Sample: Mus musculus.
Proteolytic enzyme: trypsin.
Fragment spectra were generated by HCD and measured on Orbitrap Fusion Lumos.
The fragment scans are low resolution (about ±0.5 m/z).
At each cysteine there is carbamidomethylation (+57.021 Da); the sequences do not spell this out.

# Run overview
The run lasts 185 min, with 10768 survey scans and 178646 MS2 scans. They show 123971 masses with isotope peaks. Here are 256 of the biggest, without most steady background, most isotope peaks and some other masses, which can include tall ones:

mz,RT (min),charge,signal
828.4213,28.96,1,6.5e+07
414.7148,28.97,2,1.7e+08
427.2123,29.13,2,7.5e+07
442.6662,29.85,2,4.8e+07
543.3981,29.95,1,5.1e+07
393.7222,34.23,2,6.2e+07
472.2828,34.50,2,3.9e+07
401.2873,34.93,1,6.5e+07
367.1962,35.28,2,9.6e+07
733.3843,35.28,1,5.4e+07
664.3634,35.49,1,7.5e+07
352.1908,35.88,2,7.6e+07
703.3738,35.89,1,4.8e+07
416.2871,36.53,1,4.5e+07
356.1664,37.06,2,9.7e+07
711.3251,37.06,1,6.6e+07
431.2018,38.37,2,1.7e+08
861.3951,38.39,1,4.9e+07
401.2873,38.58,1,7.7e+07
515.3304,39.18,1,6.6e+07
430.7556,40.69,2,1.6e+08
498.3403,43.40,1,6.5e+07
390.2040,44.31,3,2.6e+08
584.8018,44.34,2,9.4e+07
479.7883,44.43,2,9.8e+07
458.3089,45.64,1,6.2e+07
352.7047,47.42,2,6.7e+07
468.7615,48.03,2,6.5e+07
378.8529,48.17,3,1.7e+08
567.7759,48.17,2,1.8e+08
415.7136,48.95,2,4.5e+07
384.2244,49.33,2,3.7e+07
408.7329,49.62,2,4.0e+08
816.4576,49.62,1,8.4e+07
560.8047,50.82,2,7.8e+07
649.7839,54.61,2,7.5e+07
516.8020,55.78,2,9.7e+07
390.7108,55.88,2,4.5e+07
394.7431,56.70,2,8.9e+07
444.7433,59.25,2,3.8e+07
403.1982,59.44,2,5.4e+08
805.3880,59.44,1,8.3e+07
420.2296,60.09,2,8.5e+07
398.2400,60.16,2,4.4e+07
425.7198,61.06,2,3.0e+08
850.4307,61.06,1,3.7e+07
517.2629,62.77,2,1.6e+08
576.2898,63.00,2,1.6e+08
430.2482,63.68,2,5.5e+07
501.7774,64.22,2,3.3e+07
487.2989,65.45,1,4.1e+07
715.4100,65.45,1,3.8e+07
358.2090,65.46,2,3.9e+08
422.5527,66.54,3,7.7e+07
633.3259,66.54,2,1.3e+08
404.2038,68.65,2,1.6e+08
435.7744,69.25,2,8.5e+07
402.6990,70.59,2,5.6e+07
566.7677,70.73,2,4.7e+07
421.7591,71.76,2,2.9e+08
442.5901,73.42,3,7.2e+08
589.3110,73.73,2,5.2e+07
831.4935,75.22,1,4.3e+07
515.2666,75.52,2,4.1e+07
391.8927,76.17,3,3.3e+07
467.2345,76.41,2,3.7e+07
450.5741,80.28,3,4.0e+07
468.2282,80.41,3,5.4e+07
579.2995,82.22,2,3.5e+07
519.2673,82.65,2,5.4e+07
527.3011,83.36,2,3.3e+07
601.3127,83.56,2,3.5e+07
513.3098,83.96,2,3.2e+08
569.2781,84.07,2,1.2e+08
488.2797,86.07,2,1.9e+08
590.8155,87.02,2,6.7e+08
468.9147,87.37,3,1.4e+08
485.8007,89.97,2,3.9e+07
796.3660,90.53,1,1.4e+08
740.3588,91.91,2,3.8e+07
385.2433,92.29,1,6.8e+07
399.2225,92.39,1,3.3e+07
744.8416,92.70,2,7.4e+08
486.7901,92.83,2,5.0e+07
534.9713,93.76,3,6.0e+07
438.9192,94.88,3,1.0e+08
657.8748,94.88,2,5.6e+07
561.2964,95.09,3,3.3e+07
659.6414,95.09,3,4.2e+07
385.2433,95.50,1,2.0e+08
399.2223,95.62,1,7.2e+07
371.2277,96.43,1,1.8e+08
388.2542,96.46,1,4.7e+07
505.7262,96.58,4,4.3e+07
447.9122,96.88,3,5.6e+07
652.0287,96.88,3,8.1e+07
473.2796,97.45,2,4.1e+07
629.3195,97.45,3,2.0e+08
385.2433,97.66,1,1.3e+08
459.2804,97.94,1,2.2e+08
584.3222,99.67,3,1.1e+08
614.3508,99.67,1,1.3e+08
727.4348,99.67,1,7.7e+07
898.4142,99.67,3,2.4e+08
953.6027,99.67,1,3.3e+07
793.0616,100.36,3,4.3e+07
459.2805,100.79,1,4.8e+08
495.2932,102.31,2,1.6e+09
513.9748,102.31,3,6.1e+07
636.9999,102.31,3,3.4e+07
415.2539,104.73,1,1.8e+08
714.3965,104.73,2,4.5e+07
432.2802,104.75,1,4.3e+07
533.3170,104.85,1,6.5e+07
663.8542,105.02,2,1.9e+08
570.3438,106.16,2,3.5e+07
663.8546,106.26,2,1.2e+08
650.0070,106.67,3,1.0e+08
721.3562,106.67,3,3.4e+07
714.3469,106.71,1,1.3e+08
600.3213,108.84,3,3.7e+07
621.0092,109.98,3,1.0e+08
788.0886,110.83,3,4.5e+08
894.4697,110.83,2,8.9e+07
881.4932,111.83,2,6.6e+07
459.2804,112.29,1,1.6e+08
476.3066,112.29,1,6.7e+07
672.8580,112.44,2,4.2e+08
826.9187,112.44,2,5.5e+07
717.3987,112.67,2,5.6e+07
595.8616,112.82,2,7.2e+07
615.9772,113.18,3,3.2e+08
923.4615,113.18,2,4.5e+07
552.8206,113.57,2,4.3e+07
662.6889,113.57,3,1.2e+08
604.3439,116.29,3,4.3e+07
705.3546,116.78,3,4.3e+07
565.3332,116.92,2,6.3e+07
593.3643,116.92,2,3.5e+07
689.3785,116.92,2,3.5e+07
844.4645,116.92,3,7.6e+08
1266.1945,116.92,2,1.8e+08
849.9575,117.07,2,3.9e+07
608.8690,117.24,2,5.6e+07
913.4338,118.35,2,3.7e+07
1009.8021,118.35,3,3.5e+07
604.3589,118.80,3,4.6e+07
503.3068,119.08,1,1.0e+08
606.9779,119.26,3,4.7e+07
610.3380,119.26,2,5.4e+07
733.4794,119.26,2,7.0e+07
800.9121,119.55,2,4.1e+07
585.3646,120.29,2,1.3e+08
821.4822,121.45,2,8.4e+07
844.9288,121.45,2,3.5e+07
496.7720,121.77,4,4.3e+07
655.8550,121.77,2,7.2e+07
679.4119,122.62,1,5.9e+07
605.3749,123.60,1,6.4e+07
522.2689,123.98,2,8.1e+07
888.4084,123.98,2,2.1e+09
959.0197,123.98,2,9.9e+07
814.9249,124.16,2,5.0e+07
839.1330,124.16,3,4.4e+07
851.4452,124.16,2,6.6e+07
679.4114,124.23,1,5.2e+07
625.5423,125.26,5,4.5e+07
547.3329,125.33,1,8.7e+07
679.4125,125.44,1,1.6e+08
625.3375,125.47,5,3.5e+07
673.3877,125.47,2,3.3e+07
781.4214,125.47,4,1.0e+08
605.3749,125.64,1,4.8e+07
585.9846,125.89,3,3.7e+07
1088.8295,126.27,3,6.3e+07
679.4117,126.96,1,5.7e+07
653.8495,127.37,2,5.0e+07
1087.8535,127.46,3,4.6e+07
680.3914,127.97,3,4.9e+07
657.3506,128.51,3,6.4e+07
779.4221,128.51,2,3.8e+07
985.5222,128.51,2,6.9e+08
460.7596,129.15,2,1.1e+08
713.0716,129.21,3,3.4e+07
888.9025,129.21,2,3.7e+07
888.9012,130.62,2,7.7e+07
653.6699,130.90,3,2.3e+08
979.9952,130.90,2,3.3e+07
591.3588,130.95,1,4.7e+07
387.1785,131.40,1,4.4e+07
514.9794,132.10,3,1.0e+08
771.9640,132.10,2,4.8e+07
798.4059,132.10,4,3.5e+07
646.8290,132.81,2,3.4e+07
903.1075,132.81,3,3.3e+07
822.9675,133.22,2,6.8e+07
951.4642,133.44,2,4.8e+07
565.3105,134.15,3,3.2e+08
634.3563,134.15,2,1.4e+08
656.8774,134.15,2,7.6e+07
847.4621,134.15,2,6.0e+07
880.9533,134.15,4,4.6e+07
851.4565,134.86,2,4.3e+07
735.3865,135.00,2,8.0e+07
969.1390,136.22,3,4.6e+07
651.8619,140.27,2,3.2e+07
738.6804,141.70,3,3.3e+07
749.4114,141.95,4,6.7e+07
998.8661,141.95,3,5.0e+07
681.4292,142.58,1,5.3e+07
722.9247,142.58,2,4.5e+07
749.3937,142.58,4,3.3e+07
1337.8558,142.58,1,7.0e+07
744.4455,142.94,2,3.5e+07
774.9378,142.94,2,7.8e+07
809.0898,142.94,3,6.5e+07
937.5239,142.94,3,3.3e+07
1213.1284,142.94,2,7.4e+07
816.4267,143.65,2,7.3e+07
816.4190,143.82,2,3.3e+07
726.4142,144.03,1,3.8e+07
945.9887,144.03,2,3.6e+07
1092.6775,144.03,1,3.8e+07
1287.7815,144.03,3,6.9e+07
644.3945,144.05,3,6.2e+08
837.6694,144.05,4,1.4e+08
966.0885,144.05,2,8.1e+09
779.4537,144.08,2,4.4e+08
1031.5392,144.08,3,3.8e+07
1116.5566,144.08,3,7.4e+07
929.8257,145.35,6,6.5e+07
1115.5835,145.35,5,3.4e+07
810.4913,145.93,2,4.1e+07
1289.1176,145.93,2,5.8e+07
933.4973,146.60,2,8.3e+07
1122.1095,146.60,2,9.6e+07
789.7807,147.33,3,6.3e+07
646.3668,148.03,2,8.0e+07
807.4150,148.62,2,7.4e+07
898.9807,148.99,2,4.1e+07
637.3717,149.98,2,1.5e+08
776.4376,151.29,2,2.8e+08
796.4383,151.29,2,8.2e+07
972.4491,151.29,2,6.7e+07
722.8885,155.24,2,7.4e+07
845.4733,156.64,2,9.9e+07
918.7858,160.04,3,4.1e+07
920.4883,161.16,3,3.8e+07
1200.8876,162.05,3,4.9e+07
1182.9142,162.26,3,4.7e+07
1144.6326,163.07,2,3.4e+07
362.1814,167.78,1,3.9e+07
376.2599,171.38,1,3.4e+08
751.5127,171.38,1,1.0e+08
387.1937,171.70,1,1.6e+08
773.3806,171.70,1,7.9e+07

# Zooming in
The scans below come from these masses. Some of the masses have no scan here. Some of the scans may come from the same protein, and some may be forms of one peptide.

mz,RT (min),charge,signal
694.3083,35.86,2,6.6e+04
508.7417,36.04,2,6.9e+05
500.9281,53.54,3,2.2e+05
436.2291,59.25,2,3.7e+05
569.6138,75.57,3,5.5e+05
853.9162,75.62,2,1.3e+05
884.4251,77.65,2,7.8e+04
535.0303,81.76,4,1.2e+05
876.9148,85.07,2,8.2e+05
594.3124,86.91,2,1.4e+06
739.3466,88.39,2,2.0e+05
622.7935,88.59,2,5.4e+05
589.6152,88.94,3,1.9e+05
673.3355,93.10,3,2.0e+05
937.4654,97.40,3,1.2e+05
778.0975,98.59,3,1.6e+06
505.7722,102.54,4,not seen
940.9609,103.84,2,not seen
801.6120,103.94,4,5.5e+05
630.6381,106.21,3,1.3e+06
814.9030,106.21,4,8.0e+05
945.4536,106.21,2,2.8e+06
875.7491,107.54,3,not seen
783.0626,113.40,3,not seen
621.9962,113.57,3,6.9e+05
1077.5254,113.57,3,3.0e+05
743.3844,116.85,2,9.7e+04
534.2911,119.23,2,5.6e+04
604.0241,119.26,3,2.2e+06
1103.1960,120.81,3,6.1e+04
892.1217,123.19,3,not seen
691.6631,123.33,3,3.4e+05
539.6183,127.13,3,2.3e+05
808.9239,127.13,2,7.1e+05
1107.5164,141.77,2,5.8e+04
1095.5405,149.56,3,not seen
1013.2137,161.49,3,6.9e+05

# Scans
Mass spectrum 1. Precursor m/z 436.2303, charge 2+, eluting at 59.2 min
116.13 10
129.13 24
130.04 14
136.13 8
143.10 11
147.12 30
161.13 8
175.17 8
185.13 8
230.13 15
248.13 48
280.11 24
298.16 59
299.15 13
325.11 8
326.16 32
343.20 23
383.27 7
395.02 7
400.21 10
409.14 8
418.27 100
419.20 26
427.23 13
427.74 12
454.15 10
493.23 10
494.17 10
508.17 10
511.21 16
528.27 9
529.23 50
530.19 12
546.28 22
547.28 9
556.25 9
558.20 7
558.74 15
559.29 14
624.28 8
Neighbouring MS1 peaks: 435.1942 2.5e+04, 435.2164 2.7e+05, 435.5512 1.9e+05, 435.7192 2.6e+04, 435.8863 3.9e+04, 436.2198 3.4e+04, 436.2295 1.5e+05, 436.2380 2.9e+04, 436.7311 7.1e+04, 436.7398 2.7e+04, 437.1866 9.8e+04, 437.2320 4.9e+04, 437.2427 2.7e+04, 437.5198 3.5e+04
Explained peaks:
  147.12 y1 +K
  248.13 y2 +T
  546.28 y6
  326.16 b3 +DPL
  383.27 b4 +G
  624.28 b7 +PGS
  129.13 y1-H2O
  230.13 y2-H2O
  528.27 y6-H2O
  185.13 a2
  298.16 a3
  427.23 precursor-H2O++
  547.28 y6 M+1
Possible sequences:
* DPLGPGSTK (prob. 0.98)
From: Rho guanine nucleotide exchange factor 25 (Arhgef25, Q9CWR0)

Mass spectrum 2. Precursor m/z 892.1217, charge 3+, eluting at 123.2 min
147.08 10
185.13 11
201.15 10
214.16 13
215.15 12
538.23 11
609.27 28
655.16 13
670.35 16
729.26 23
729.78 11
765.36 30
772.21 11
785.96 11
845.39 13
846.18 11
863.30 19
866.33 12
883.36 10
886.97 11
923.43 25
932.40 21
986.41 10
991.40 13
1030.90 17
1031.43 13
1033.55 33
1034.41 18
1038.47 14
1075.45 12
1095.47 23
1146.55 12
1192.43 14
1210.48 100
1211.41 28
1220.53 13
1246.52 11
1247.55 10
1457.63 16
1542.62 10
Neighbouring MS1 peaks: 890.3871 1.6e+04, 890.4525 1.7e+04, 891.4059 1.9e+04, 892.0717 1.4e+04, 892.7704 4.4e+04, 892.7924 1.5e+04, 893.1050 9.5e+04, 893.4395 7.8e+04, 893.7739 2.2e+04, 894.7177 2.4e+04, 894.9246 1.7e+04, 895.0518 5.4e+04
Explained peaks:
  147.08 y1 +K
  845.39 y7
  932.40 y8 +S
  1033.55 y9 +T
  1246.52 y12 +GGV
  923.43 y17++
  1030.90 y19++ +SE
  986.41 b8
  1542.62 b14
  772.21 b14++
  1210.48 b10-H2O
  1034.41 y9 M+1
  1211.41 b10-H2O M+1
  1247.55 y12 M+1
Possible sequences:
* ELEELSERLEEAGGVTSTQIELNK (prob. 0.90)
From: Myosin-3 (Myh3, P13541)

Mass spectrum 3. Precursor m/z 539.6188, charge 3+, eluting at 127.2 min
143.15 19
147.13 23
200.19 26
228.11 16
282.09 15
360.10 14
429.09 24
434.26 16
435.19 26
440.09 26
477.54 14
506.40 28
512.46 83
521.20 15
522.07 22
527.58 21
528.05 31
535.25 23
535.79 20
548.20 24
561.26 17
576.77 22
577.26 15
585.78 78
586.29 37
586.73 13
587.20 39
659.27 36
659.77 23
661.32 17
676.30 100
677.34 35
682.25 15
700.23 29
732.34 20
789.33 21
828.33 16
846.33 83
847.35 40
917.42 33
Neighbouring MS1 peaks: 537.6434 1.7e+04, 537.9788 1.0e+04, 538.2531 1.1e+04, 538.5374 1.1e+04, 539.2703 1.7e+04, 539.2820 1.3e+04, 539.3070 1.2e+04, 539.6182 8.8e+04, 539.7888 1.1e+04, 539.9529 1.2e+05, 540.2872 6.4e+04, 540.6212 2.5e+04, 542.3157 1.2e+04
Explained peaks:
  147.13 y1 +K
  561.26 y5
  676.30 y6 +D
  789.33 y7 +L
  846.33 y8 +G
  917.42 y9 +A
  228.11 b2 +NL
  587.20 b5 +TEE
  828.33 b8 +LAG
  659.27 y6-NH3
  440.09 b4-H2O
  682.25 b6-H2O
  700.23 b6 or b13++
  677.34 y6 M+1
  847.35 y8 M+1
Possible sequences:
* NLTEELAGLDETIAK (prob. 0.99)
From: Myosin-3 (Myh3, P13541)

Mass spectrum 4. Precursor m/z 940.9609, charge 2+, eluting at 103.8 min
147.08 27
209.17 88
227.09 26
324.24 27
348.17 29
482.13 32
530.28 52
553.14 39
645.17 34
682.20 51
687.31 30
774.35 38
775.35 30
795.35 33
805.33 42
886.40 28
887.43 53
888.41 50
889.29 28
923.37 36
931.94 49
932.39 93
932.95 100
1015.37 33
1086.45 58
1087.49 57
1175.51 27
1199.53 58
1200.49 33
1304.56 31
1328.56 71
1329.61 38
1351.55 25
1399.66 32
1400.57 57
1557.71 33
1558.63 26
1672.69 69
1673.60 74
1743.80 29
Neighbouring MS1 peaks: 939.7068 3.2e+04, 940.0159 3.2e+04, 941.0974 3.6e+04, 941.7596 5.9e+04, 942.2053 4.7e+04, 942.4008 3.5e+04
Explained peaks:
  530.28 y4
  645.17 y5 +D
  886.40 y7 +QI
  1015.37 y8 +E
  1086.45 y9 +A
  1199.53 y10 +L
  1328.56 y11 +E
  1399.66 y12 +A
  1557.71 y14 +SA
  1672.69 y15 +D
  1743.80 y16 +A
  209.17 b2 +HA
  482.13 b5 +DSA
  553.14 b6 +A
  682.20 b7 +E
  795.35 b8 +L
  1351.55 b13
  931.94 precursor-H2O++
  1200.49 y10 M+1
  1329.61 y11 M+1
  1558.63 y14 M+1
  1673.60 y15 M+1
Possible sequences:
* HADSAAELAEQIDNLQR (prob. 0.99)
From: Myosin-3 (Myh3, P13541)

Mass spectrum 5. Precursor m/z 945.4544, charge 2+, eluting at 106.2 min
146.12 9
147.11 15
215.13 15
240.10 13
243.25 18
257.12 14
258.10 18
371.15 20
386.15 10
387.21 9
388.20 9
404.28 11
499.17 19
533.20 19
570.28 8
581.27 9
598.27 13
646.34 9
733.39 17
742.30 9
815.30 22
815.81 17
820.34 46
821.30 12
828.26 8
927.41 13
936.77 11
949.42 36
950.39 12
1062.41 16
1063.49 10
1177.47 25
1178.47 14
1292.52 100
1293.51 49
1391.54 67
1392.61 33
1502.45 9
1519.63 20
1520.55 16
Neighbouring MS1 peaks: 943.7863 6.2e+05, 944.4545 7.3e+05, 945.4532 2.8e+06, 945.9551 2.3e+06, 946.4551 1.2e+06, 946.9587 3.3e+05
Explained peaks:
  147.11 y1 +K
  404.28 y3 +QE
  533.20 y4 +E
  646.34 y5 +L
  733.39 y6 +S
  820.34 y7 +S
  949.42 y8 +E
  1062.41 y9 +L
  1177.47 y10 +D
  1292.52 y11 +D
  1391.54 y12 +V
  1519.63 y13 +Q
  243.25 b2 +LE
  371.15 b3 +Q
  499.17 b4 +Q
  598.27 b5 +V
  828.26 b7 +DD
  258.10 y2-H2O
  386.15 y3-H2O
  815.30 y14-H2O++
  581.27 b5-NH3
  215.13 a2
  570.28 a5
  821.30 y7 M+1
  950.39 y8 M+1
  1063.49 y9 M+1
  1178.47 y10 M+1
  1293.51 y11 M+1
  1392.61 y12 M+1
  1520.55 y13 M+1
Possible sequences:
* LEQQVDDLESSLEQEK (prob. 0.99)
From: Myosin-3 (Myh3, P13541)

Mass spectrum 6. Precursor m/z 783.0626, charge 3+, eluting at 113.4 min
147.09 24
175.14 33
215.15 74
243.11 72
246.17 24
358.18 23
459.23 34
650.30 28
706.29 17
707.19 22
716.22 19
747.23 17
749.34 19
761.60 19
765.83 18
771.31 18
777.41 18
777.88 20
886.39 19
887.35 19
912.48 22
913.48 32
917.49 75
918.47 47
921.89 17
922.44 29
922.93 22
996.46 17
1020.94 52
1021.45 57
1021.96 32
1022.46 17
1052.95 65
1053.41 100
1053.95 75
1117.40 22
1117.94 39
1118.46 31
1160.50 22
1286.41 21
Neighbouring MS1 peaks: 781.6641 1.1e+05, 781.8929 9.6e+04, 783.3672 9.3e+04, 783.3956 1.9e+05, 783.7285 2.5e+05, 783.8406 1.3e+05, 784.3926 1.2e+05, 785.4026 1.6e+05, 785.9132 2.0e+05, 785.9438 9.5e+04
Explained peaks:
  147.09 y1 +K
  650.30 y5
  749.34 y6 +V
  917.49 y8 +PA
  459.23 y8++
  1160.50 y10 +NE
  886.39 y15++
  922.44 y16++ +A
  1053.41 y18++ +DM[Oxidation]
  1117.94 y19++ +E
  243.11 b2 +IE
  358.18 b3 +D
  716.22 b12++
  215.15 a2
  777.41 precursor-H2O+++
  918.47 y8 M+1
Possible sequences:
* IEDM[Oxidation]AM[Oxidation]LTHLNEPAVLYNLK (prob. 0.99)
From: Myosin-3 (Myh3, P13541)

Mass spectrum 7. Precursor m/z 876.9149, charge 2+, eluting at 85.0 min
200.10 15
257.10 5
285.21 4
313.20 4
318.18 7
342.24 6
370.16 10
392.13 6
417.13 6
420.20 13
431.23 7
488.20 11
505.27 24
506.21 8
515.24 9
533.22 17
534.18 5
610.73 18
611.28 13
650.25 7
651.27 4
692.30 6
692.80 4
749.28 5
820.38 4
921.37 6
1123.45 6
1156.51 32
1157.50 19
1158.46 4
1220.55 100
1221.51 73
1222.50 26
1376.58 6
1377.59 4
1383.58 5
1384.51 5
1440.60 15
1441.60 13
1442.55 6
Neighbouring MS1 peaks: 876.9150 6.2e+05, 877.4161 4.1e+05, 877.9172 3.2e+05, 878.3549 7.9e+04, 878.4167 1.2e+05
Explained peaks:
  650.25 y5
  749.28 y6 +V
  820.38 y7 +A
  921.37 y8 +T
  1123.45 y10 +SD
  1220.55 y11 +P
  610.73 y11++
  1383.58 y12 +Y
  692.30 y12++
  1440.60 y13 +G
  200.10 b3 +GAA
  313.20 b4 +L
  370.16 b5 +G
  533.22 b6 +Y
  515.24 b6-H2O
  285.21 a4
  342.24 a5
  505.27 a6
  534.18 b6 M+1
  1221.51 y11 M+1
  1384.51 y12 M+1
  1441.60 y13 M+1
Possible sequences:
* GAALGYPSDTAVQEM[Oxidation]AR (prob. 0.99)
From: Embryonal Fyn-associated substrate (Efs, Q64355)

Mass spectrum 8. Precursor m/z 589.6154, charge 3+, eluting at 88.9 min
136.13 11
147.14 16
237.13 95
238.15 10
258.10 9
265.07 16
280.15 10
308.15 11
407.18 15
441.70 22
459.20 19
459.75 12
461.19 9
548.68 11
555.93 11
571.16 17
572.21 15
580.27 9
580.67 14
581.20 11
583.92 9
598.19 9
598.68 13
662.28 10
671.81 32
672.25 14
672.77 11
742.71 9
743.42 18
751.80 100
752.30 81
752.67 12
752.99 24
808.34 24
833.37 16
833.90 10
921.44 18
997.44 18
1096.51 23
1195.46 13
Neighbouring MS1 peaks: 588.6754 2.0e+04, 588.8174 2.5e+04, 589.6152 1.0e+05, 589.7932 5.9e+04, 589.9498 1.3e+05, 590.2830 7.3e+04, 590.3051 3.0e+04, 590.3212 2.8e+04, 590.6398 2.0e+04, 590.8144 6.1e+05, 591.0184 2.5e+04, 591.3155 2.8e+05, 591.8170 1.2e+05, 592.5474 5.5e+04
Explained peaks:
  147.14 y1 +K
  441.70 y7++
  997.44 y8 +D
  1096.51 y9 +V
  548.68 y9++
  1195.46 y10 +V
  598.68 y10++
  671.81 y11++ +F
  751.80 y12++ +C
  833.37 y13++ +Y
  555.93 y13+++
  265.07 b2 +TY
  407.18 b3-H2O
  237.13 a2
  583.92 precursor-H2O+++
  136.13 imm. Y
Possible sequences:
* TYCFVVDSKEEYVK (prob. 0.99)
From: Myosin-3 (Myh3, P13541)

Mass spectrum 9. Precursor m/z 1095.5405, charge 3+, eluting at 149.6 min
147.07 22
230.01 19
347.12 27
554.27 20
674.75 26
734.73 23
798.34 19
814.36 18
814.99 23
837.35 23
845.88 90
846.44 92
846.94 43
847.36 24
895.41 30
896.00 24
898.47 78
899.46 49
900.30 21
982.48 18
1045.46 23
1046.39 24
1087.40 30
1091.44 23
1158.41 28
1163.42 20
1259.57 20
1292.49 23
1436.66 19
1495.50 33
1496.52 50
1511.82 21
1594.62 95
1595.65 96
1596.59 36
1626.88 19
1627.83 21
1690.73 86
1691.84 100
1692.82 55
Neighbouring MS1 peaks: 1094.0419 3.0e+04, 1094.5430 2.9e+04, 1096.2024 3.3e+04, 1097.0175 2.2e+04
Explained peaks:
  898.47 y7
  1045.46 y8 +M[Oxidation]
  1158.41 y9 +L
  1690.73 y14
  845.88 y14++
  895.41 y15++ +V
  1163.42 b10
  674.75 b12++ +QG
  1495.50 b13 +F
  1594.62 b14 +V
  798.34 b14++
  1691.84 b15 +P
  982.48 b18++ +GTN
  347.12 b3-H2O
  1259.57 y22-NH3++ or y22-H2O++
  899.46 y7 M+1
  1595.65 b14 M+1
  1692.82 b15 M+1
Possible sequences:
* SYNFHTGLDQQGFVPGTNYLM[Oxidation]PWDIVIR (prob. 0.90)
From: Nonsense-mediated mRNA decay factor SMG8 (Smg8, Q8VE18)

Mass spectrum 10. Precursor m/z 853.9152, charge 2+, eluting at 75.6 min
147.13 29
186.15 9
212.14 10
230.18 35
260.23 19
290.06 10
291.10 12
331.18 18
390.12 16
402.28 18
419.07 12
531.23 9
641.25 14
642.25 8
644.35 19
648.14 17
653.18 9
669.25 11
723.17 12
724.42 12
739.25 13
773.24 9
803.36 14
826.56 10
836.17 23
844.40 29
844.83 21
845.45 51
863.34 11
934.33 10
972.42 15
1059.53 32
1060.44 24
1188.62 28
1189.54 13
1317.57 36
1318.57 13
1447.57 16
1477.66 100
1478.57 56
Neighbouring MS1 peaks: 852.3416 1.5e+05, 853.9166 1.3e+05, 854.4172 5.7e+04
Explained peaks:
  147.13 y1 +K
  260.23 y2 +L
  331.18 y3 +A
  402.28 y4 +A
  531.23 y5 +E
  644.35 y6 +L
  844.40 y8 +AE
  972.42 y9 +Q
  1059.53 y10 +S
  1188.62 y11 +E
  1317.57 y12 +E
  1477.66 y13 +C
  739.25 y13++
  803.36 y14++ +K
  230.18 b2 +TK
  390.12 b3 +C
  648.14 b5 +EE
  863.34 b7 +SQ
  934.33 b8 +A
  1447.57 b13
  724.42 b13++
  212.14 b2-H2O
  844.83 precursor-H2O++
  1060.44 y10 M+1
  1189.54 y11 M+1
  1318.57 y12 M+1
  1478.57 y13 M+1
Possible sequences:
* TKCEESQAELEAALK (prob. 0.99)
From: Myosin-3 (Myh3, P13541)

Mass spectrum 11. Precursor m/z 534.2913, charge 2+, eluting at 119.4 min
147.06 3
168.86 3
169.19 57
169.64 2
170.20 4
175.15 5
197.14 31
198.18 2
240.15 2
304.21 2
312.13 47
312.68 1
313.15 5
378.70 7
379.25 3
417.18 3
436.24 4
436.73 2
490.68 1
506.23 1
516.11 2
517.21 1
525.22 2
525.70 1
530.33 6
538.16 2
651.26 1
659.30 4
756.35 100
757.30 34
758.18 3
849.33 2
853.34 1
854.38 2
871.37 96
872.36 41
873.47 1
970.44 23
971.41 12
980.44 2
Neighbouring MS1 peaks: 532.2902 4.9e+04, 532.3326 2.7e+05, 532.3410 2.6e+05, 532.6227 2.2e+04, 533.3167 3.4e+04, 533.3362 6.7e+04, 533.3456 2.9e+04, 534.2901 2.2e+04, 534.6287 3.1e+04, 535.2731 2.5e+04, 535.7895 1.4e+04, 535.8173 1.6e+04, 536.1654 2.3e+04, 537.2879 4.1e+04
Explained peaks:
  175.15 y1 +R
  417.18 y3 +LE
  530.33 y4 +L
  659.30 y5 +E
  756.35 y6 +P
  378.70 y6++
  871.37 y7 +D
  436.24 y7++
  970.44 y8 +V
  197.14 b2 +PV
  312.13 b3 +D
  538.16 b5 +PE
  651.26 b6 +L
  853.34 y7-H2O
  169.19 a2
  757.30 y6 M+1
  872.36 y7 M+1
  971.41 y8 M+1
Possible sequences:
* PVDPELLER (prob. 0.99)
From: Embryonal Fyn-associated substrate (Efs, Q64355)

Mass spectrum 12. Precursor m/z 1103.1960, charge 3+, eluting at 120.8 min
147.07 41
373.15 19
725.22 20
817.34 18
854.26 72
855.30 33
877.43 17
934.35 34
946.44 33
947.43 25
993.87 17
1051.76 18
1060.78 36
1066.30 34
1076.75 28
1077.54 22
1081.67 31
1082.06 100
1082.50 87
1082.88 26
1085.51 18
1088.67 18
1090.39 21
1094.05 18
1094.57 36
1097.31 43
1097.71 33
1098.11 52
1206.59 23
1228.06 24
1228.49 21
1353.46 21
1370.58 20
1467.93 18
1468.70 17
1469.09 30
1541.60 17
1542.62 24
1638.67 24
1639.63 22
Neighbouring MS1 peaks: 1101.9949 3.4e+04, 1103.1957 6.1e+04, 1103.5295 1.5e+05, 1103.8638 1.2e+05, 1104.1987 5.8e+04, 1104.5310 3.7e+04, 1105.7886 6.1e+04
Explained peaks:
  147.07 y1 +K
  373.15 y3 +LL
  946.44 y9
  1206.59 y11 +LM[Oxidation]
  1541.60 y14 +TAY
  1228.06 y23++
  725.22 b6
  854.26 b7 +E
  1353.46 b12
  1638.67 b15 +VAD
  934.35 b17++ +KT
  1051.76 b19++ +AY
  1467.93 b27++
  1066.30 b9 or y29+++
  1097.31 precursor-H2O+++
  855.30 b7 M+1
  947.43 y9 M+1
  1639.63 b15 M+1
Possible sequences:
* [Gln->pyro-Glu]-QREEQAEPDGTEVADKTAYLM[Oxidation]GLNSSDLLK (prob. 0.90)
From: Myosin-3 (Myh3, P13541)

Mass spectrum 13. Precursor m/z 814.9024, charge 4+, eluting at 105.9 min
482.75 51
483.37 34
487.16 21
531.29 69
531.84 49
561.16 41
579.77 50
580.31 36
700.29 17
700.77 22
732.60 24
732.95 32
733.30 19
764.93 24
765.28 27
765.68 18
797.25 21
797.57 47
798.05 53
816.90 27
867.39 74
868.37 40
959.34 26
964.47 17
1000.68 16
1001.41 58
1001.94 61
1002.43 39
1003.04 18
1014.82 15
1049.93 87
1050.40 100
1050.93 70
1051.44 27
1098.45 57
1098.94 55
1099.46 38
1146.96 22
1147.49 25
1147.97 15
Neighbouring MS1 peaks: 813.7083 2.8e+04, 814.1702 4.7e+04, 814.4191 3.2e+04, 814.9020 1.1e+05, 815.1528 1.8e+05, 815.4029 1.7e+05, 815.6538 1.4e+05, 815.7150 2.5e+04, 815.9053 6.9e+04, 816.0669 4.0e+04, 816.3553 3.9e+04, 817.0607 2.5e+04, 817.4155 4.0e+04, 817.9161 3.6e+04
Explained peaks:
  561.16 y4
  733.30 y6 +GD
  959.34 y8 +PE
  1001.94 y18++
  1050.40 y19++ +P
  700.29 y19+++
  1098.45 y20++ +P
  1147.49 y21++ +P
  765.28 y21+++
  797.57 y22+++ +P
  867.39 b8
  964.47 b9 +P
  482.75 b9++
  531.29 b10++ +P
  579.77 b11++ +P
  1000.68 b19++ or y27+++
  868.37 b8 M+1
Possible sequences:
* GSIQDRPLPPPPPCLPGYGGLKPEGDPECR (prob. 0.90)
From: Embryonal Fyn-associated substrate (Efs, Q64355)

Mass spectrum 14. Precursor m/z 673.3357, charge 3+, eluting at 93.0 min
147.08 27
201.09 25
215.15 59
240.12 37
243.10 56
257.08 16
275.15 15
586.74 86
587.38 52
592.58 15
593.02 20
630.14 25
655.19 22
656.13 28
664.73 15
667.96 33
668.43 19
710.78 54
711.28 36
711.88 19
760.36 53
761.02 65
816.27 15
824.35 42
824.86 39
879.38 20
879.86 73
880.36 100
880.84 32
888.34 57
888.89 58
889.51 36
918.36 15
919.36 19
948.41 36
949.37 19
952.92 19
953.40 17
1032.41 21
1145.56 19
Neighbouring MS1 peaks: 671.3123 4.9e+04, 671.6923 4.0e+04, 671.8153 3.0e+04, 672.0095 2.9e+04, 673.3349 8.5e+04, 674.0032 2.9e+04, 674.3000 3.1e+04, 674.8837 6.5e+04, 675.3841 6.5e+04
Against scan 5, the neutral mass is about 128.09 Da heavier. Shared peaks include scan 5's b2 and y1. Moved by the same mass: scan 5's y7 to 948.41 (y8 here).
Explained peaks:
  147.08 y1 +K
  275.15 y2 +K
  948.41 y8
  710.78 y12++
  760.36 y13++ +V
  824.35 y14++ +Q
  888.89 y15++ +Q
  593.02 y15+++
  952.92 y16++ +E
  243.10 b2 +LE
  257.08 y2-H2O
  879.38 y15-H2O++
  215.15 a2
  949.37 y8 M+1
Possible sequences:
* LEQQVDDLESSLEQEKK (prob. 0.99)
From: Myosin-3 (Myh3, P13541)

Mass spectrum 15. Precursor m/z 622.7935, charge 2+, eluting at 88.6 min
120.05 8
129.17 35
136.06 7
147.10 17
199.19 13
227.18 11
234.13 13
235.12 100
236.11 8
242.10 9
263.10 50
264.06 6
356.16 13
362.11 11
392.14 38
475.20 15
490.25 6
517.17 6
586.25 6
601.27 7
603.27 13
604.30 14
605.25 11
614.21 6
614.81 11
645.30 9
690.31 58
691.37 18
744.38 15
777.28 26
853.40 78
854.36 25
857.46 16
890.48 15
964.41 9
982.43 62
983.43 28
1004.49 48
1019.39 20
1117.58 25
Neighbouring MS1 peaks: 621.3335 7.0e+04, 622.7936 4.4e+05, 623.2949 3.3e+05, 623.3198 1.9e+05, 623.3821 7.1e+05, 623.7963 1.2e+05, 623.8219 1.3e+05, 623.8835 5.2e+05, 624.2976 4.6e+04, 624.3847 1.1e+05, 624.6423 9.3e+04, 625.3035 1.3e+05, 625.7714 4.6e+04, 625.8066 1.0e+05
Explained peaks:
  147.10 y1 +K
  234.13 y2 +S
  362.11 y3 +Q
  475.20 y4 +L
  603.27 y5 +Q
  690.31 y6 +S
  853.40 y7 +Y
  982.43 y8 +E
  263.10 b2 +DF
  392.14 b3 +E
  129.17 y1-H2O
  586.25 y5-NH3
  964.41 y8-H2O
  235.12 a2
  120.05 imm. F
  136.06 imm. Y
  691.37 y6 M+1
  854.36 y7 M+1
  983.43 y8 M+1
Possible sequences:
* DFEYSQLQSK (prob. 0.99)
From: Myosin-3 (Myh3, P13541)

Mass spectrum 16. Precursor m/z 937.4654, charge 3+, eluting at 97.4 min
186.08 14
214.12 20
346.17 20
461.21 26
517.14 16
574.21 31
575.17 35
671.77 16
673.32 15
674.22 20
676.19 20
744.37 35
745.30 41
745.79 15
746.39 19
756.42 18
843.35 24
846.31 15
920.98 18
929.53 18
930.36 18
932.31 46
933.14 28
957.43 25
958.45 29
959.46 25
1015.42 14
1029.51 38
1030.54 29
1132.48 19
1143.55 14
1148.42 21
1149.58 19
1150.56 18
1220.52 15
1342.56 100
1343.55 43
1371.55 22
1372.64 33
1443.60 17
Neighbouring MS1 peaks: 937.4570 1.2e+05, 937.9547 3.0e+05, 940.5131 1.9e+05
Explained peaks:
  1148.42 y10
  575.17 y10++
  674.22 y12++ +QA
  846.31 y15++ +DDL
  676.19 b12++
  1132.48 b20++
Possible sequences:
* ALQEAHQQTLDDLQAEEDKVNSLSK (prob. 0.90)
From: Myosin-3 (Myh3, P13541)

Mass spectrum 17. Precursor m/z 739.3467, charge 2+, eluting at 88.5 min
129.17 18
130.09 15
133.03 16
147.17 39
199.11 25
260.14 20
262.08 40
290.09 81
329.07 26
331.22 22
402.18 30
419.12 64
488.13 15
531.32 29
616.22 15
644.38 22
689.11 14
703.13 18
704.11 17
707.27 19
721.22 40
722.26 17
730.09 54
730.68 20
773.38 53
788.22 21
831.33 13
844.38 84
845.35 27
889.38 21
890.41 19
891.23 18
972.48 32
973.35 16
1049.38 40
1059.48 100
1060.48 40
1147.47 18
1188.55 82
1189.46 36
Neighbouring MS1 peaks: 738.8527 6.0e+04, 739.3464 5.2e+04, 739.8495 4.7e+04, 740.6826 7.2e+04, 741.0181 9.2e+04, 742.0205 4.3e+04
Against scan 10, this peptide measures about 229.14 Da lighter. Shared peaks include that scan's y3, y4, y5, y6, y8, y9, y10 and y11. Shifted by that mass: scan 10's b5 to 419.12 (b3 here).
Explained peaks:
  147.17 y1 +K
  260.14 y2 +L
  331.22 y3 +A
  402.18 y4 +A
  531.32 y5 +E
  644.38 y6 +L
  773.38 y7 +E
  844.38 y8 +A
  972.48 y9 +Q
  1059.48 y10 +S
  1188.55 y11 +E
  290.09 b2 +CE
  419.12 b3 +E
  1147.47 b10
  488.13 b4-H2O
  616.22 b5-H2O
  133.03 a1
  262.08 a2
  730.09 precursor-H2O++
  845.35 y8 M+1
  973.35 y9 M+1
  1060.48 y10 M+1
  1189.46 y11 M+1
Possible sequences:
* CEESQAELEAALK (prob. 0.99)
From: Myosin-3 (Myh3, P13541)

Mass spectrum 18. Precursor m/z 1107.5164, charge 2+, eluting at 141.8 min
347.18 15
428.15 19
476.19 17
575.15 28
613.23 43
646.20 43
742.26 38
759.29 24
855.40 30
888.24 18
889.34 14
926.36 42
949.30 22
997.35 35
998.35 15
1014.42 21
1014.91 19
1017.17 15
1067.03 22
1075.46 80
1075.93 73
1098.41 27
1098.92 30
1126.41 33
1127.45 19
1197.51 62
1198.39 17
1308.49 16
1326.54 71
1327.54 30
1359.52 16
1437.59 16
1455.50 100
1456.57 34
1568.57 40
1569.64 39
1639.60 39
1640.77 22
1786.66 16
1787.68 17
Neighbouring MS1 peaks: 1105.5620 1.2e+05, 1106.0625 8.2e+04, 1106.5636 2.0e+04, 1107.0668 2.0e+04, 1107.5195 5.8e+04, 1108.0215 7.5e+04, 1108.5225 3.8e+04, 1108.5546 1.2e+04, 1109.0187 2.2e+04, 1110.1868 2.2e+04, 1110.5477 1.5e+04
Explained peaks:
  347.18 y3 +EAK
  476.19 y4 +E
  613.23 y5 +H
  742.26 y6 +E
  855.40 y7 +L
  926.36 y8 +A
  997.35 y9 +A
  1126.41 y10 +E
  1197.51 y11 +A
  1326.54 y12 +E
  1455.50 y13 +E
  1568.57 y14 +L
  1639.60 y15 +A
  1786.66 y16 +M[Oxidation]
  1014.42 y18++ +IQ
  428.15 b4
  575.15 b5 +M[Oxidation]
  646.20 b6 +A
  759.29 b7 +L
  888.24 b8 +E
  1017.17 b9 +E
  1359.52 b13
  1308.49 y12-H2O
  1437.59 y13-H2O
  1098.41 precursor-H2O++
  998.35 y9 M+1
  1127.45 y10 M+1
  1198.39 y11 M+1
  1327.54 y12 M+1
  1456.57 y13 M+1
  1569.64 y14 M+1
  1640.77 y15 M+1
  1787.68 y16 M+1
Possible sequences:
* ADIQM[Oxidation]ALEEAEAALEHEEAK (prob. 0.99)
From: Myosin-3 (Myh3, P13541)

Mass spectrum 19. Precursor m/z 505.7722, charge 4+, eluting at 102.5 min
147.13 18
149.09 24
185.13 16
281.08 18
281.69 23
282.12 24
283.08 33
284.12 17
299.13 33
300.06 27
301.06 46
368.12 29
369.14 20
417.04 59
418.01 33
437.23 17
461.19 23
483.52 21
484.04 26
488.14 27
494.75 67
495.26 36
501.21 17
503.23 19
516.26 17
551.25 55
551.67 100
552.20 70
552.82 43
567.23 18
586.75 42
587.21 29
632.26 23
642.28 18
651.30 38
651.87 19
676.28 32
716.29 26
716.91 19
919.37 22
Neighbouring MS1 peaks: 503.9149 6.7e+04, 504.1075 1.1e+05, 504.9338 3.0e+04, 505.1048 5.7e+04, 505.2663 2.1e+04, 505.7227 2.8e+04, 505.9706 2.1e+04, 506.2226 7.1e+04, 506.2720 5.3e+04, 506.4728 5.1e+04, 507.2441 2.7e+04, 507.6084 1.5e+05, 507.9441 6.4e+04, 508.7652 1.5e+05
Explained peaks:
  503.23 y4
  632.26 y5 +E
  437.23 y7++ +QL
  494.75 y8++ +D
  551.67 y9++ +L
  368.12 y9+++
  586.75 y10++ +A
  651.30 y11++ +E
  716.29 y12++ +E
  919.37 b8
Possible sequences:
* LKNAYEEALDQLETVKR (prob. 0.99)
From: Myosin-3 (Myh3, P13541)

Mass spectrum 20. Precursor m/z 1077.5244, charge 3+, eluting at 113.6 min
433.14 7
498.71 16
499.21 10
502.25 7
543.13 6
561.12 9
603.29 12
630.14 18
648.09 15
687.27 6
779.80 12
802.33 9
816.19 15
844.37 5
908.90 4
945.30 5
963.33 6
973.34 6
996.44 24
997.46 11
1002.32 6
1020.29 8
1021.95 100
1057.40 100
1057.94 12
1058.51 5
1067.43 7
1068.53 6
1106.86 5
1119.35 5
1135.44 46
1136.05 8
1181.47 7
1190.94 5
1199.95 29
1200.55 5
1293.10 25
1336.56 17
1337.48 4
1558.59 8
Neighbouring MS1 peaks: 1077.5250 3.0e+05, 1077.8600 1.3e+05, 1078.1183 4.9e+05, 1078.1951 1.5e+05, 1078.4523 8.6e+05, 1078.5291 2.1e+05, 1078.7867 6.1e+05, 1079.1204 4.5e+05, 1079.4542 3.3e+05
Explained peaks: none
Possible sequences: not identified

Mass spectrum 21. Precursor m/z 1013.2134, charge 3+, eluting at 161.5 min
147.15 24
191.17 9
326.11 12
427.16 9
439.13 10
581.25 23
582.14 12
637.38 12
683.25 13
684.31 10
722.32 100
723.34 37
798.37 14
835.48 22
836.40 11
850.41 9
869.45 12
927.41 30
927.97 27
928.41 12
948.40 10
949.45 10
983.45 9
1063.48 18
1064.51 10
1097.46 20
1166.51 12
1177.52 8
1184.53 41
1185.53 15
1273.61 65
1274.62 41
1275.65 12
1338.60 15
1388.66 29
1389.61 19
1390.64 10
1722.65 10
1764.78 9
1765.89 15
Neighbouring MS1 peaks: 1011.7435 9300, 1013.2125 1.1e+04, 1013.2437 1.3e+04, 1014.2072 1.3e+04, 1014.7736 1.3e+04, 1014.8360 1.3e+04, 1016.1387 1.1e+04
Explained peaks:
  722.32 y6
  835.48 y7 +L
  948.40 y8 +L
  1063.48 y9 +D
  1273.61 y11 +PL
  637.38 y11++
  1388.66 y12 +D
  850.41 y15++ +PTL
  927.41 y17++ +PG
  683.25 b7
  798.37 b8 +D
  869.45 b9 +A
  1097.46 b11 +LD
  1184.53 b12 +S
  1338.60 b14 +PG
  1764.78 b18
  1166.51 b12-H2O
  723.34 y6 M+1
  836.40 y7 M+1
  1064.51 y9 M+1
  1185.53 b12 M+1
  1274.62 y11 M+1
  1389.61 y12 M+1
Possible sequences:
* KLAASVLDALDSPGPTLDPLDLLPYSEAR (prob. 0.90)
From: Zinc finger CCCH type containing 7B (Zc3h7b, F8VPP8)

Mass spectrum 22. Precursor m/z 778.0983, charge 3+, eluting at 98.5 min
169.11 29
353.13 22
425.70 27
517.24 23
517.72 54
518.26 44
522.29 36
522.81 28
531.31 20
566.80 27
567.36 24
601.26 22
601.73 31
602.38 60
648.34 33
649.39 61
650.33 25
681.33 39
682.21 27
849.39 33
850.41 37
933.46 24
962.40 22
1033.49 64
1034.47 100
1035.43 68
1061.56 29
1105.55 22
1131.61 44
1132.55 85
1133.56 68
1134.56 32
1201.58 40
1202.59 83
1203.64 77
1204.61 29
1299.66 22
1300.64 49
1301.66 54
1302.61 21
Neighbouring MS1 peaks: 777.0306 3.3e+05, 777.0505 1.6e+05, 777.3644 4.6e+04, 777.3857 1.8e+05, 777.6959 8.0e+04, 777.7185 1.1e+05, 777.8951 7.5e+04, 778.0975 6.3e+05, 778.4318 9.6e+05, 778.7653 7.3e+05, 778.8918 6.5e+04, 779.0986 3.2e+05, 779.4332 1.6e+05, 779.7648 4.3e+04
Explained peaks:
  681.33 y7
  849.39 y9 +PA
  425.70 y9++
  1033.49 y11 +PS
  1201.58 y13 +PA
  601.73 y13++
  648.34 b6
  531.31 b10++
  1131.61 b11 +A
  566.80 b11++
  1299.66 b13 +PA
  518.26 b5-NH3
  517.24 b5-H2O or y11++
Possible sequences:
* RPLPALPVSEAPAPSPAPSPAPGR (prob. 0.90)
From: Embryonal Fyn-associated substrate (Efs, Q64355)

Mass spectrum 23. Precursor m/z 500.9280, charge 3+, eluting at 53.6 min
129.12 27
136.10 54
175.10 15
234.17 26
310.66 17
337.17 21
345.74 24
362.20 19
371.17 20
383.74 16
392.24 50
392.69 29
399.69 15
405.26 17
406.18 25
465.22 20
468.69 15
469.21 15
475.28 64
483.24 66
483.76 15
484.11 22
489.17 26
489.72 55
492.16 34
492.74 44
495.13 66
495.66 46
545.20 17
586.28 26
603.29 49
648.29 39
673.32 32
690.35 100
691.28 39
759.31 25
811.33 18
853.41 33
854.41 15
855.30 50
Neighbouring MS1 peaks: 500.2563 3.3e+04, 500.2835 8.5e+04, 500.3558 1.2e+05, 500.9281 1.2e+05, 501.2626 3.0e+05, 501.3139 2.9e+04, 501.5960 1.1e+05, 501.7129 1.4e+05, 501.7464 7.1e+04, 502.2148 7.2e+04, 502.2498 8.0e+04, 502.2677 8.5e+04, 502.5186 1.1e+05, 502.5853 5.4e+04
Compared with scan 15, this peptide measures about 256.19 Da heavier. Shared peaks include that scan's y2, y3, y4, y5, y6 and y7. Moved by the same mass: that scan's b3 to 648.29 (b5 here).
Explained peaks:
  234.17 y2 +SK
  362.20 y3 +Q
  475.28 y4 +L
  603.29 y5 +Q
  690.35 y6 +S
  345.74 y6++
  853.41 y7 +Y
  492.16 y8++ +E
  648.29 b5
  811.33 b6 +Y
  406.18 b6++
  586.28 y5-NH3
  129.12 y1-H2O or b2++
  495.13 precursor-H2O+++
  136.10 imm. Y
  691.28 y6 M+1
  854.41 y7 M+1
Possible sequences:
* KKDFEYSQLQSK (prob. 0.99)
From: Myosin-3 (Myh3, P13541)

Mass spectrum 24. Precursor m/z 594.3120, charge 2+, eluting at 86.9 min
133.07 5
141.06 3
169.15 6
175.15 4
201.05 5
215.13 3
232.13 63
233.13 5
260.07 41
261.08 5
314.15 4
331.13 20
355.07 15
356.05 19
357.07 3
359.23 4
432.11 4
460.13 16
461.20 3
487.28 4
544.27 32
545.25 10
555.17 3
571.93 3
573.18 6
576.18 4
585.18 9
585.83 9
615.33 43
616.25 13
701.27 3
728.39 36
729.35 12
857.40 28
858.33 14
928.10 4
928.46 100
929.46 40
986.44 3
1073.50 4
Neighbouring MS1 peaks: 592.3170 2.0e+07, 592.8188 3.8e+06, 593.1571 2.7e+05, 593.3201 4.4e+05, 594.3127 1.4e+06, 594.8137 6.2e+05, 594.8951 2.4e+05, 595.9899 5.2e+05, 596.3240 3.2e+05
Explained peaks:
  175.15 y1 +R
  359.23 y3 +AL
  487.28 y4 +Q
  544.27 y5 +G
  615.33 y6 +A
  728.39 y7 +L
  857.40 y8 +E
  928.46 y9 +A
  260.07 b2 +CV
  331.13 b3 +A
  460.13 b4 +E
  573.18 b5 +L
  701.27 b7 +AG
  555.17 b5-H2O
  133.07 a1
  232.13 a2
  432.11 a4
  585.18 precursor-H2O++
  461.20 b4 M+1
  545.25 y5 M+1
  616.25 y6 M+1
  729.35 y7 M+1
  858.33 y8 M+1
  929.46 y9 M+1
Possible sequences:
* CVAELAGQALR (prob. 0.99)
From: Embryonal Fyn-associated substrate (Efs, Q64355)

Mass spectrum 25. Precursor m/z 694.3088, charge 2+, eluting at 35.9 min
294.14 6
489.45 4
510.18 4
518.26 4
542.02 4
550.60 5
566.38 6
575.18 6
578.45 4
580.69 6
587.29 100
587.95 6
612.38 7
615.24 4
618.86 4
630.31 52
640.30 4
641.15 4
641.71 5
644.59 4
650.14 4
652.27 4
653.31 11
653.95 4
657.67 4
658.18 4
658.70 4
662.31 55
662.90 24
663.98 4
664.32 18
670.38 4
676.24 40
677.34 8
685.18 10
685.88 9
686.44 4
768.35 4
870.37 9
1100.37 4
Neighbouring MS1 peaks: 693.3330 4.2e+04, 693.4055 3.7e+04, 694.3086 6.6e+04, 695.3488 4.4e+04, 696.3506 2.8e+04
Explained peaks:
  294.14 y2 +M[Oxidation]K
  870.37 y7
  1100.37 y9 +TE
  615.24 y10++ +E
  518.26 b5
  685.18 precursor-H2O++
Possible sequences:
* SAETEKEM[Oxidation]ATM[Oxidation]K (prob. 0.90)
From: Myosin-3 (Myh3, P13541) (or a close relative)

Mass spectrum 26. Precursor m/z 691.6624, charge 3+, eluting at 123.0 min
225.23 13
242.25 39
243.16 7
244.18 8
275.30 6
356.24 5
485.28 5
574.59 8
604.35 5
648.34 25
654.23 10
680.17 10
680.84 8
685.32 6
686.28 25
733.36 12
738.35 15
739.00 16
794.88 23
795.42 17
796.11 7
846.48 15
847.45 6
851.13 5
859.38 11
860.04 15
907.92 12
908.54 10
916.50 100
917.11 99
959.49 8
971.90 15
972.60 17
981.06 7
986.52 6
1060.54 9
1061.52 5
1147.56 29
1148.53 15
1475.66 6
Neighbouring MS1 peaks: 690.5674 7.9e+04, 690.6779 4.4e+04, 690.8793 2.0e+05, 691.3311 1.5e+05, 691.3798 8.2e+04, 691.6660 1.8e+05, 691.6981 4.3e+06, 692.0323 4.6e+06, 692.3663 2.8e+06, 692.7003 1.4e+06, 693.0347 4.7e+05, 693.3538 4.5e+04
Explained peaks:
  680.84 y10++
  1475.66 y11 +D
  738.35 y11++
  794.88 y12++ +L
  972.60 y15++ +NKI
  244.18 b2 +EN
  485.28 b4 +KI
  242.25 y2-H2O
  685.32 a6
Possible sequences:
* ENKILDM[Oxidation]QQ[Deamidated]TYDMWLK (prob. 0.20)
* ENKILDMQQ[Deamidated]TYDM[Oxidation]WLK (prob. 0.15)
* ENKILDMQ[Deamidated]QTYDM[Oxidation]WLK (prob. 0.10)
From: Zinc finger CCCH type containing 7B (Zc3h7b, F8VPP8), if the peptide is right

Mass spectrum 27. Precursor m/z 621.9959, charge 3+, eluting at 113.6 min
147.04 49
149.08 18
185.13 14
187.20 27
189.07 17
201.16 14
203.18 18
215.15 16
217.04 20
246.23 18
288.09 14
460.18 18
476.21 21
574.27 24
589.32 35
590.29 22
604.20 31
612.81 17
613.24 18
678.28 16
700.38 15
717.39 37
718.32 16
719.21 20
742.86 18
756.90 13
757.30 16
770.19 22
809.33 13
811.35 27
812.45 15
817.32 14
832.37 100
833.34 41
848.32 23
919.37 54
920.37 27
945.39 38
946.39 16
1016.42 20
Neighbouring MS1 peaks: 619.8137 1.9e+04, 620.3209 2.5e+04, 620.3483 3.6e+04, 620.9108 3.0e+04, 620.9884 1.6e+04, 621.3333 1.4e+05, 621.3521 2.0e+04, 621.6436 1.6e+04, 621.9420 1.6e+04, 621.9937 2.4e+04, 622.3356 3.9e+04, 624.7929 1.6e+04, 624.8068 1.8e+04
Explained peaks:
  147.04 y1 +K
  246.23 y2 +V
  476.21 y4 +ET
  589.32 y5 +L
  717.39 y6 +Q
  832.37 y7 +D
  945.39 y8 +L
  1016.42 y9 +A
  848.32 b7
  919.37 b8 +A
  460.18 b8++
  574.27 b10++ +LD
  700.38 y6-NH3
  719.21 b6 or y12++
  718.32 y6 M+1
  833.34 y7 M+1
  920.37 b8 M+1
  946.39 y8 M+1
Possible sequences:
* LKNAYEEALDQLETVK (prob. 0.99)
From: Myosin-3 (Myh3, P13541)

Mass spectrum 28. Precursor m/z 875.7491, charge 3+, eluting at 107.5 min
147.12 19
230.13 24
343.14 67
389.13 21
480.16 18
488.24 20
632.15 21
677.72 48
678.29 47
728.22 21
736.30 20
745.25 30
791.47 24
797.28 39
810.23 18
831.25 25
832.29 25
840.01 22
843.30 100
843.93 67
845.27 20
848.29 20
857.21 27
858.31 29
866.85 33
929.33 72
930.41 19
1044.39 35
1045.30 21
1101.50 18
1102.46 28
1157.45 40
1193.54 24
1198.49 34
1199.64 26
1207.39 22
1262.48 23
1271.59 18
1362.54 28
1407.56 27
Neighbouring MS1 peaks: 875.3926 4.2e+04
Explained peaks:
  147.12 y1 +K
  745.25 y8
  832.29 y9 +S
  929.33 y10 +P
  1044.39 y11 +D
  1157.45 y12 +L
  1262.48 y23++
  1207.39 b10
  677.72 b11++ +M[Oxidation]
  848.29 b14++ +LLD
  728.22 y8-NH3
  930.41 y10 M+1
  1045.30 y11 M+1
Possible sequences:
* TPYTPNNQYQM[Oxidation]LLDPSNPSAGTAK with an M+1 precursor (prob. 0.85)
From: Protein kinase C binding protein 1 (Zmynd8, Q80Y82)

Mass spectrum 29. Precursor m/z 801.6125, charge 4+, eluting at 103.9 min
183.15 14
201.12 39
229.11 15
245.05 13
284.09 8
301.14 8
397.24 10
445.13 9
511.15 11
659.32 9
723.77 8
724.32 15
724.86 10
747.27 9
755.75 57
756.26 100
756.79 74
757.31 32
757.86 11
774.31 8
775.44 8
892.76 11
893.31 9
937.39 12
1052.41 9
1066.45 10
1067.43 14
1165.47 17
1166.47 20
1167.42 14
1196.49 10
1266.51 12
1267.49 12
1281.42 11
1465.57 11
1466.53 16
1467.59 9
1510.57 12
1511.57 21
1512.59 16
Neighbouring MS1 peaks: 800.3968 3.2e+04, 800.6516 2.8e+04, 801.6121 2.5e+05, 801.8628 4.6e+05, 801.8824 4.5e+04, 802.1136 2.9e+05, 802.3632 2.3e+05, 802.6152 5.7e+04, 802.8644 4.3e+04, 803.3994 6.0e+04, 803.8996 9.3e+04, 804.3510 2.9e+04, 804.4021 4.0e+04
Explained peaks:
  397.24 y3 +HLK
  659.32 y5 +YV
  774.31 y6 +D
  937.39 y7 +Y
  1066.45 y8 +E
  1266.51 y10 +AE
  1510.57 y12 +PM[Oxidation]
  755.75 y12++
  892.76 y23+++
  229.11 b2 +EV
  511.15 b5-H2O
  201.12 a2
Possible sequences:
* EVANDPAGPHNEYEGIPM[Oxidation]AEEYDYVHLK (prob. 0.90)
From: Embryonal Fyn-associated substrate (Efs, Q64355)

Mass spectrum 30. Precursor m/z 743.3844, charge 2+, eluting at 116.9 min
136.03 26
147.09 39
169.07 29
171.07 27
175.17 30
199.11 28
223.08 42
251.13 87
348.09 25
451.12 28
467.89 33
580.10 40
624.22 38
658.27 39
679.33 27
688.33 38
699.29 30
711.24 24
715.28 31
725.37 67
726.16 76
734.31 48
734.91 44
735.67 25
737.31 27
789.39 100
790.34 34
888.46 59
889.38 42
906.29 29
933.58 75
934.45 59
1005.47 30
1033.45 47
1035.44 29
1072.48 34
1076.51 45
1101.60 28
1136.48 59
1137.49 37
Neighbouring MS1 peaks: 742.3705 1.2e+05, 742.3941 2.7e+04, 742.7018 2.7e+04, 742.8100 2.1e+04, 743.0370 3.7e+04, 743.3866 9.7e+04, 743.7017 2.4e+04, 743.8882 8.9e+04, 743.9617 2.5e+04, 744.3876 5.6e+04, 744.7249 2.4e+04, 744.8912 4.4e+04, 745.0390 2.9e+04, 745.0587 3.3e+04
Explained peaks:
  175.17 y1 +R
  688.33 y6
  789.39 y7 +T
  888.46 y8 +V
  1035.44 y9 +M[Oxidation]
  1136.48 y10 +T
  251.13 b2 +SY
  451.12 b4 +VT
  580.10 b5-H2O
  679.33 b6-H2O
  223.08 a2
  734.31 precursor-H2O++
  136.03 imm. Y
  790.34 y7 M+1
  889.38 y8 M+1
  1137.49 y10 M+1
Possible sequences:
* SYVTM[Oxidation]VTTALIDR (prob. 0.99)
From: Isoform 2 of CLIP-associating protein 2 (Clasp2, Q8BRT1-5) (or a close relative)

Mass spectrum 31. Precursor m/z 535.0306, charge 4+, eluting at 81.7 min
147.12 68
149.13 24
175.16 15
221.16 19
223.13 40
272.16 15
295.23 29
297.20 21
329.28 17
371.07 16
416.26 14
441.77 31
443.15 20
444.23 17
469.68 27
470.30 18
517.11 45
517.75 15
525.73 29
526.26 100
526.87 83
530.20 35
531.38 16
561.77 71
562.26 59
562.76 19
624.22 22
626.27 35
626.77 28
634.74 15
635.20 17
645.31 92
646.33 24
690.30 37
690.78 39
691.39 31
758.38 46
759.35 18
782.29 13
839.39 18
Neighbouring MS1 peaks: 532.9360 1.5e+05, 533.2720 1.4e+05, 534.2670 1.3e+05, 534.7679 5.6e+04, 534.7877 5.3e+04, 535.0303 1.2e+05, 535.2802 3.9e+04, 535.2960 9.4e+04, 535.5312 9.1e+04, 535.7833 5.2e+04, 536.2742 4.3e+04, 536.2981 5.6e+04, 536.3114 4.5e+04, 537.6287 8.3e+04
Explained peaks:
  175.16 y1 +R
  416.26 y3 +LQ
  530.20 y4 +N
  645.31 y5 +D
  758.38 y6 +I
  469.68 b9++
  526.26 b10++ +L
  561.77 b11++ +A
  626.27 b12++ +E
  690.78 b13++ +Q
  531.38 y4 M+1
  646.33 y5 M+1
  759.35 y6 M+1
Possible sequences:
* KKHADSAAELAEQIDNLQR (prob. 0.99)
From: Myosin-3 (Myh3, P13541)

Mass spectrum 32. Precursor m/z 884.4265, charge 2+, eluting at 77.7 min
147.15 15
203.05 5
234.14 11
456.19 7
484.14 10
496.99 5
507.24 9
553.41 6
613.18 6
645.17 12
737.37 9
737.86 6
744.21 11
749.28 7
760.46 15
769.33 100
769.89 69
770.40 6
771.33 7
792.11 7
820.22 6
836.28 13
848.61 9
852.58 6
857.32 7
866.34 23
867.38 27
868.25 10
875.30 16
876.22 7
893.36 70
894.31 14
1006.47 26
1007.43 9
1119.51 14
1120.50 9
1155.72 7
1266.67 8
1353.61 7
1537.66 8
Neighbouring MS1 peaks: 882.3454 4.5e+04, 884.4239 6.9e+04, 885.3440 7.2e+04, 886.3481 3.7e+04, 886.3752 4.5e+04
Explained peaks:
  147.15 y1 +K
  234.14 y2 +S
  507.24 y5 +SSV
  749.28 y7 +NQ
  836.28 y8 +S
  893.36 y9 +G
  1006.47 y10 +L
  1119.51 y11 +L
  1266.67 y12 +M[Oxidation]
  1353.61 y13 +S
  1537.66 y15 +PS
  769.33 y15++
  760.46 y15-H2O++
  484.14 b5-H2O
  744.21 b7-H2O
  857.32 b8-H2O
  203.05 a2
  894.31 y9 M+1
  1007.43 y10 M+1
  1120.50 y11 M+1
Possible sequences:
* ETPSSM[Oxidation]LLGSNQSSVSK (prob. 0.99)
From: Protein kinase C binding protein 1 (Zmynd8, Q80Y82)

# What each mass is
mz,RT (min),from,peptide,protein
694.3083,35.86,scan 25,SAETEKEM[Oxidation]ATM[Oxidation]K,Myh3 (or a close relative)
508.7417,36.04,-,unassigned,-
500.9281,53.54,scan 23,KKDFEYSQLQSK,Myh3
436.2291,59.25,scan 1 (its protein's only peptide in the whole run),DPLGPGSTK,Arhgef25 (rests on one peptide)
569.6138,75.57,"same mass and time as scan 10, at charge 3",TKCEESQAELEAALK,Myh3
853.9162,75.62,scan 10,TKCEESQAELEAALK,Myh3
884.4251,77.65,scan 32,ETPSSM[Oxidation]LLGSNQSSVSK,Zmynd8
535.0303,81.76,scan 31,KKHADSAAELAEQIDNLQR,Myh3
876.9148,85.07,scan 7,GAALGYPSDTAVQEM[Oxidation]AR,Efs
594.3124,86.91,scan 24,CVAELAGQALR,Efs
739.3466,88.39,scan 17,CEESQAELEAALK,Myh3
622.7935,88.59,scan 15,DFEYSQLQSK,Myh3
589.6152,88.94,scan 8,TYCFVVDSKEEYVK,Myh3
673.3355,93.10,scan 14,LEQQVDDLESSLEQEKK,Myh3
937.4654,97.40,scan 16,ALQEAHQQTLDDLQAEEDKVNSLSK,Myh3
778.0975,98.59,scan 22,RPLPALPVSEAPAPSPAPSPAPGR,Efs
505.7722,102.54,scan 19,LKNAYEEALDQLETVKR,Myh3
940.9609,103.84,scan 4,HADSAAELAEQIDNLQR,Myh3
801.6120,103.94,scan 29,EVANDPAGPHNEYEGIPM[Oxidation]AEEYDYVHLK,Efs
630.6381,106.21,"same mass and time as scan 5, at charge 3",LEQQVDDLESSLEQEK,Myh3
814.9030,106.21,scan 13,GSIQDRPLPPPPPCLPGYGGLKPEGDPECR,Efs
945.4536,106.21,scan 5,LEQQVDDLESSLEQEK,Myh3
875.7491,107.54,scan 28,TPYTPNNQYQM[Oxidation]LLDPSNPSAGTAK with an M+1 precursor,Zmynd8
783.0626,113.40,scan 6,IEDM[Oxidation]AM[Oxidation]LTHLNEPAVLYNLK,Myh3
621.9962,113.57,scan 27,LKNAYEEALDQLETVK,Myh3
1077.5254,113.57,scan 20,unassigned,-
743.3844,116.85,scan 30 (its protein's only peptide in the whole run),SYVTM[Oxidation]VTTALIDR,Clasp2 (or a close relative) (rests on one peptide)
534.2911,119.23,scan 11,PVDPELLER,Efs
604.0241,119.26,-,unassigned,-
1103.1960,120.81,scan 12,[Gln->pyro-Glu]-QREEQAEPDGTEVADKTAYLM[Oxidation]GLNSSDLLK,Myh3
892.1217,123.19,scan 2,ELEELSERLEEAGGVTSTQIELNK,Myh3
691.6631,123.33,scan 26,ENKILDM[Oxidation]QQ[Deamidated]TYDMWLK (only a guess),"Zc3h7b, if the peptide is right"
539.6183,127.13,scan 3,NLTEELAGLDETIAK,Myh3
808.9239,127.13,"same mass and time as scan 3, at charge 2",NLTEELAGLDETIAK,Myh3
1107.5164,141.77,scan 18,ADIQM[Oxidation]ALEEAEAALEHEEAK,Myh3
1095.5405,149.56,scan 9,SYNFHTGLDQQGFVPGTNYLM[Oxidation]PWDIVIR,Smg8
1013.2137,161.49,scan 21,KLAASVLDALDSPGPTLDPLDLLPYSEAR,Zc3h7b

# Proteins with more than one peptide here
- Scans 2, 3, 4, 5, 6, 8, 10, 12, 14, 15, 16, 17, 18, 19, 23, 25, 27 and 31: 18 peptides of Myosin-3 (Myh3, P13541). These scans cover residues 36-49, 88-107, 369-398, 843-854, 978-992, 999-1023, 1028-1044, 1083-1094, 1143-1166, 1195-1213, 1459-1473, 1485-1501 and 1539-1558 of its 1940 residues. 1 of the peptides could also come from a close relative.
- Scans 7, 11, 13, 22, 24 and 29: 6 peptides of Embryonal Fyn-associated substrate (Efs, Q64355). These scans cover residues 304-327, 329-386, 402-410 and 523-550 of its 560 residues.
- Scans 28 and 32: 2 peptides of Protein kinase C binding protein 1 (Zmynd8, Q80Y82). These scans cover residues 391-414 and 1165-1181 of its 1255 residues.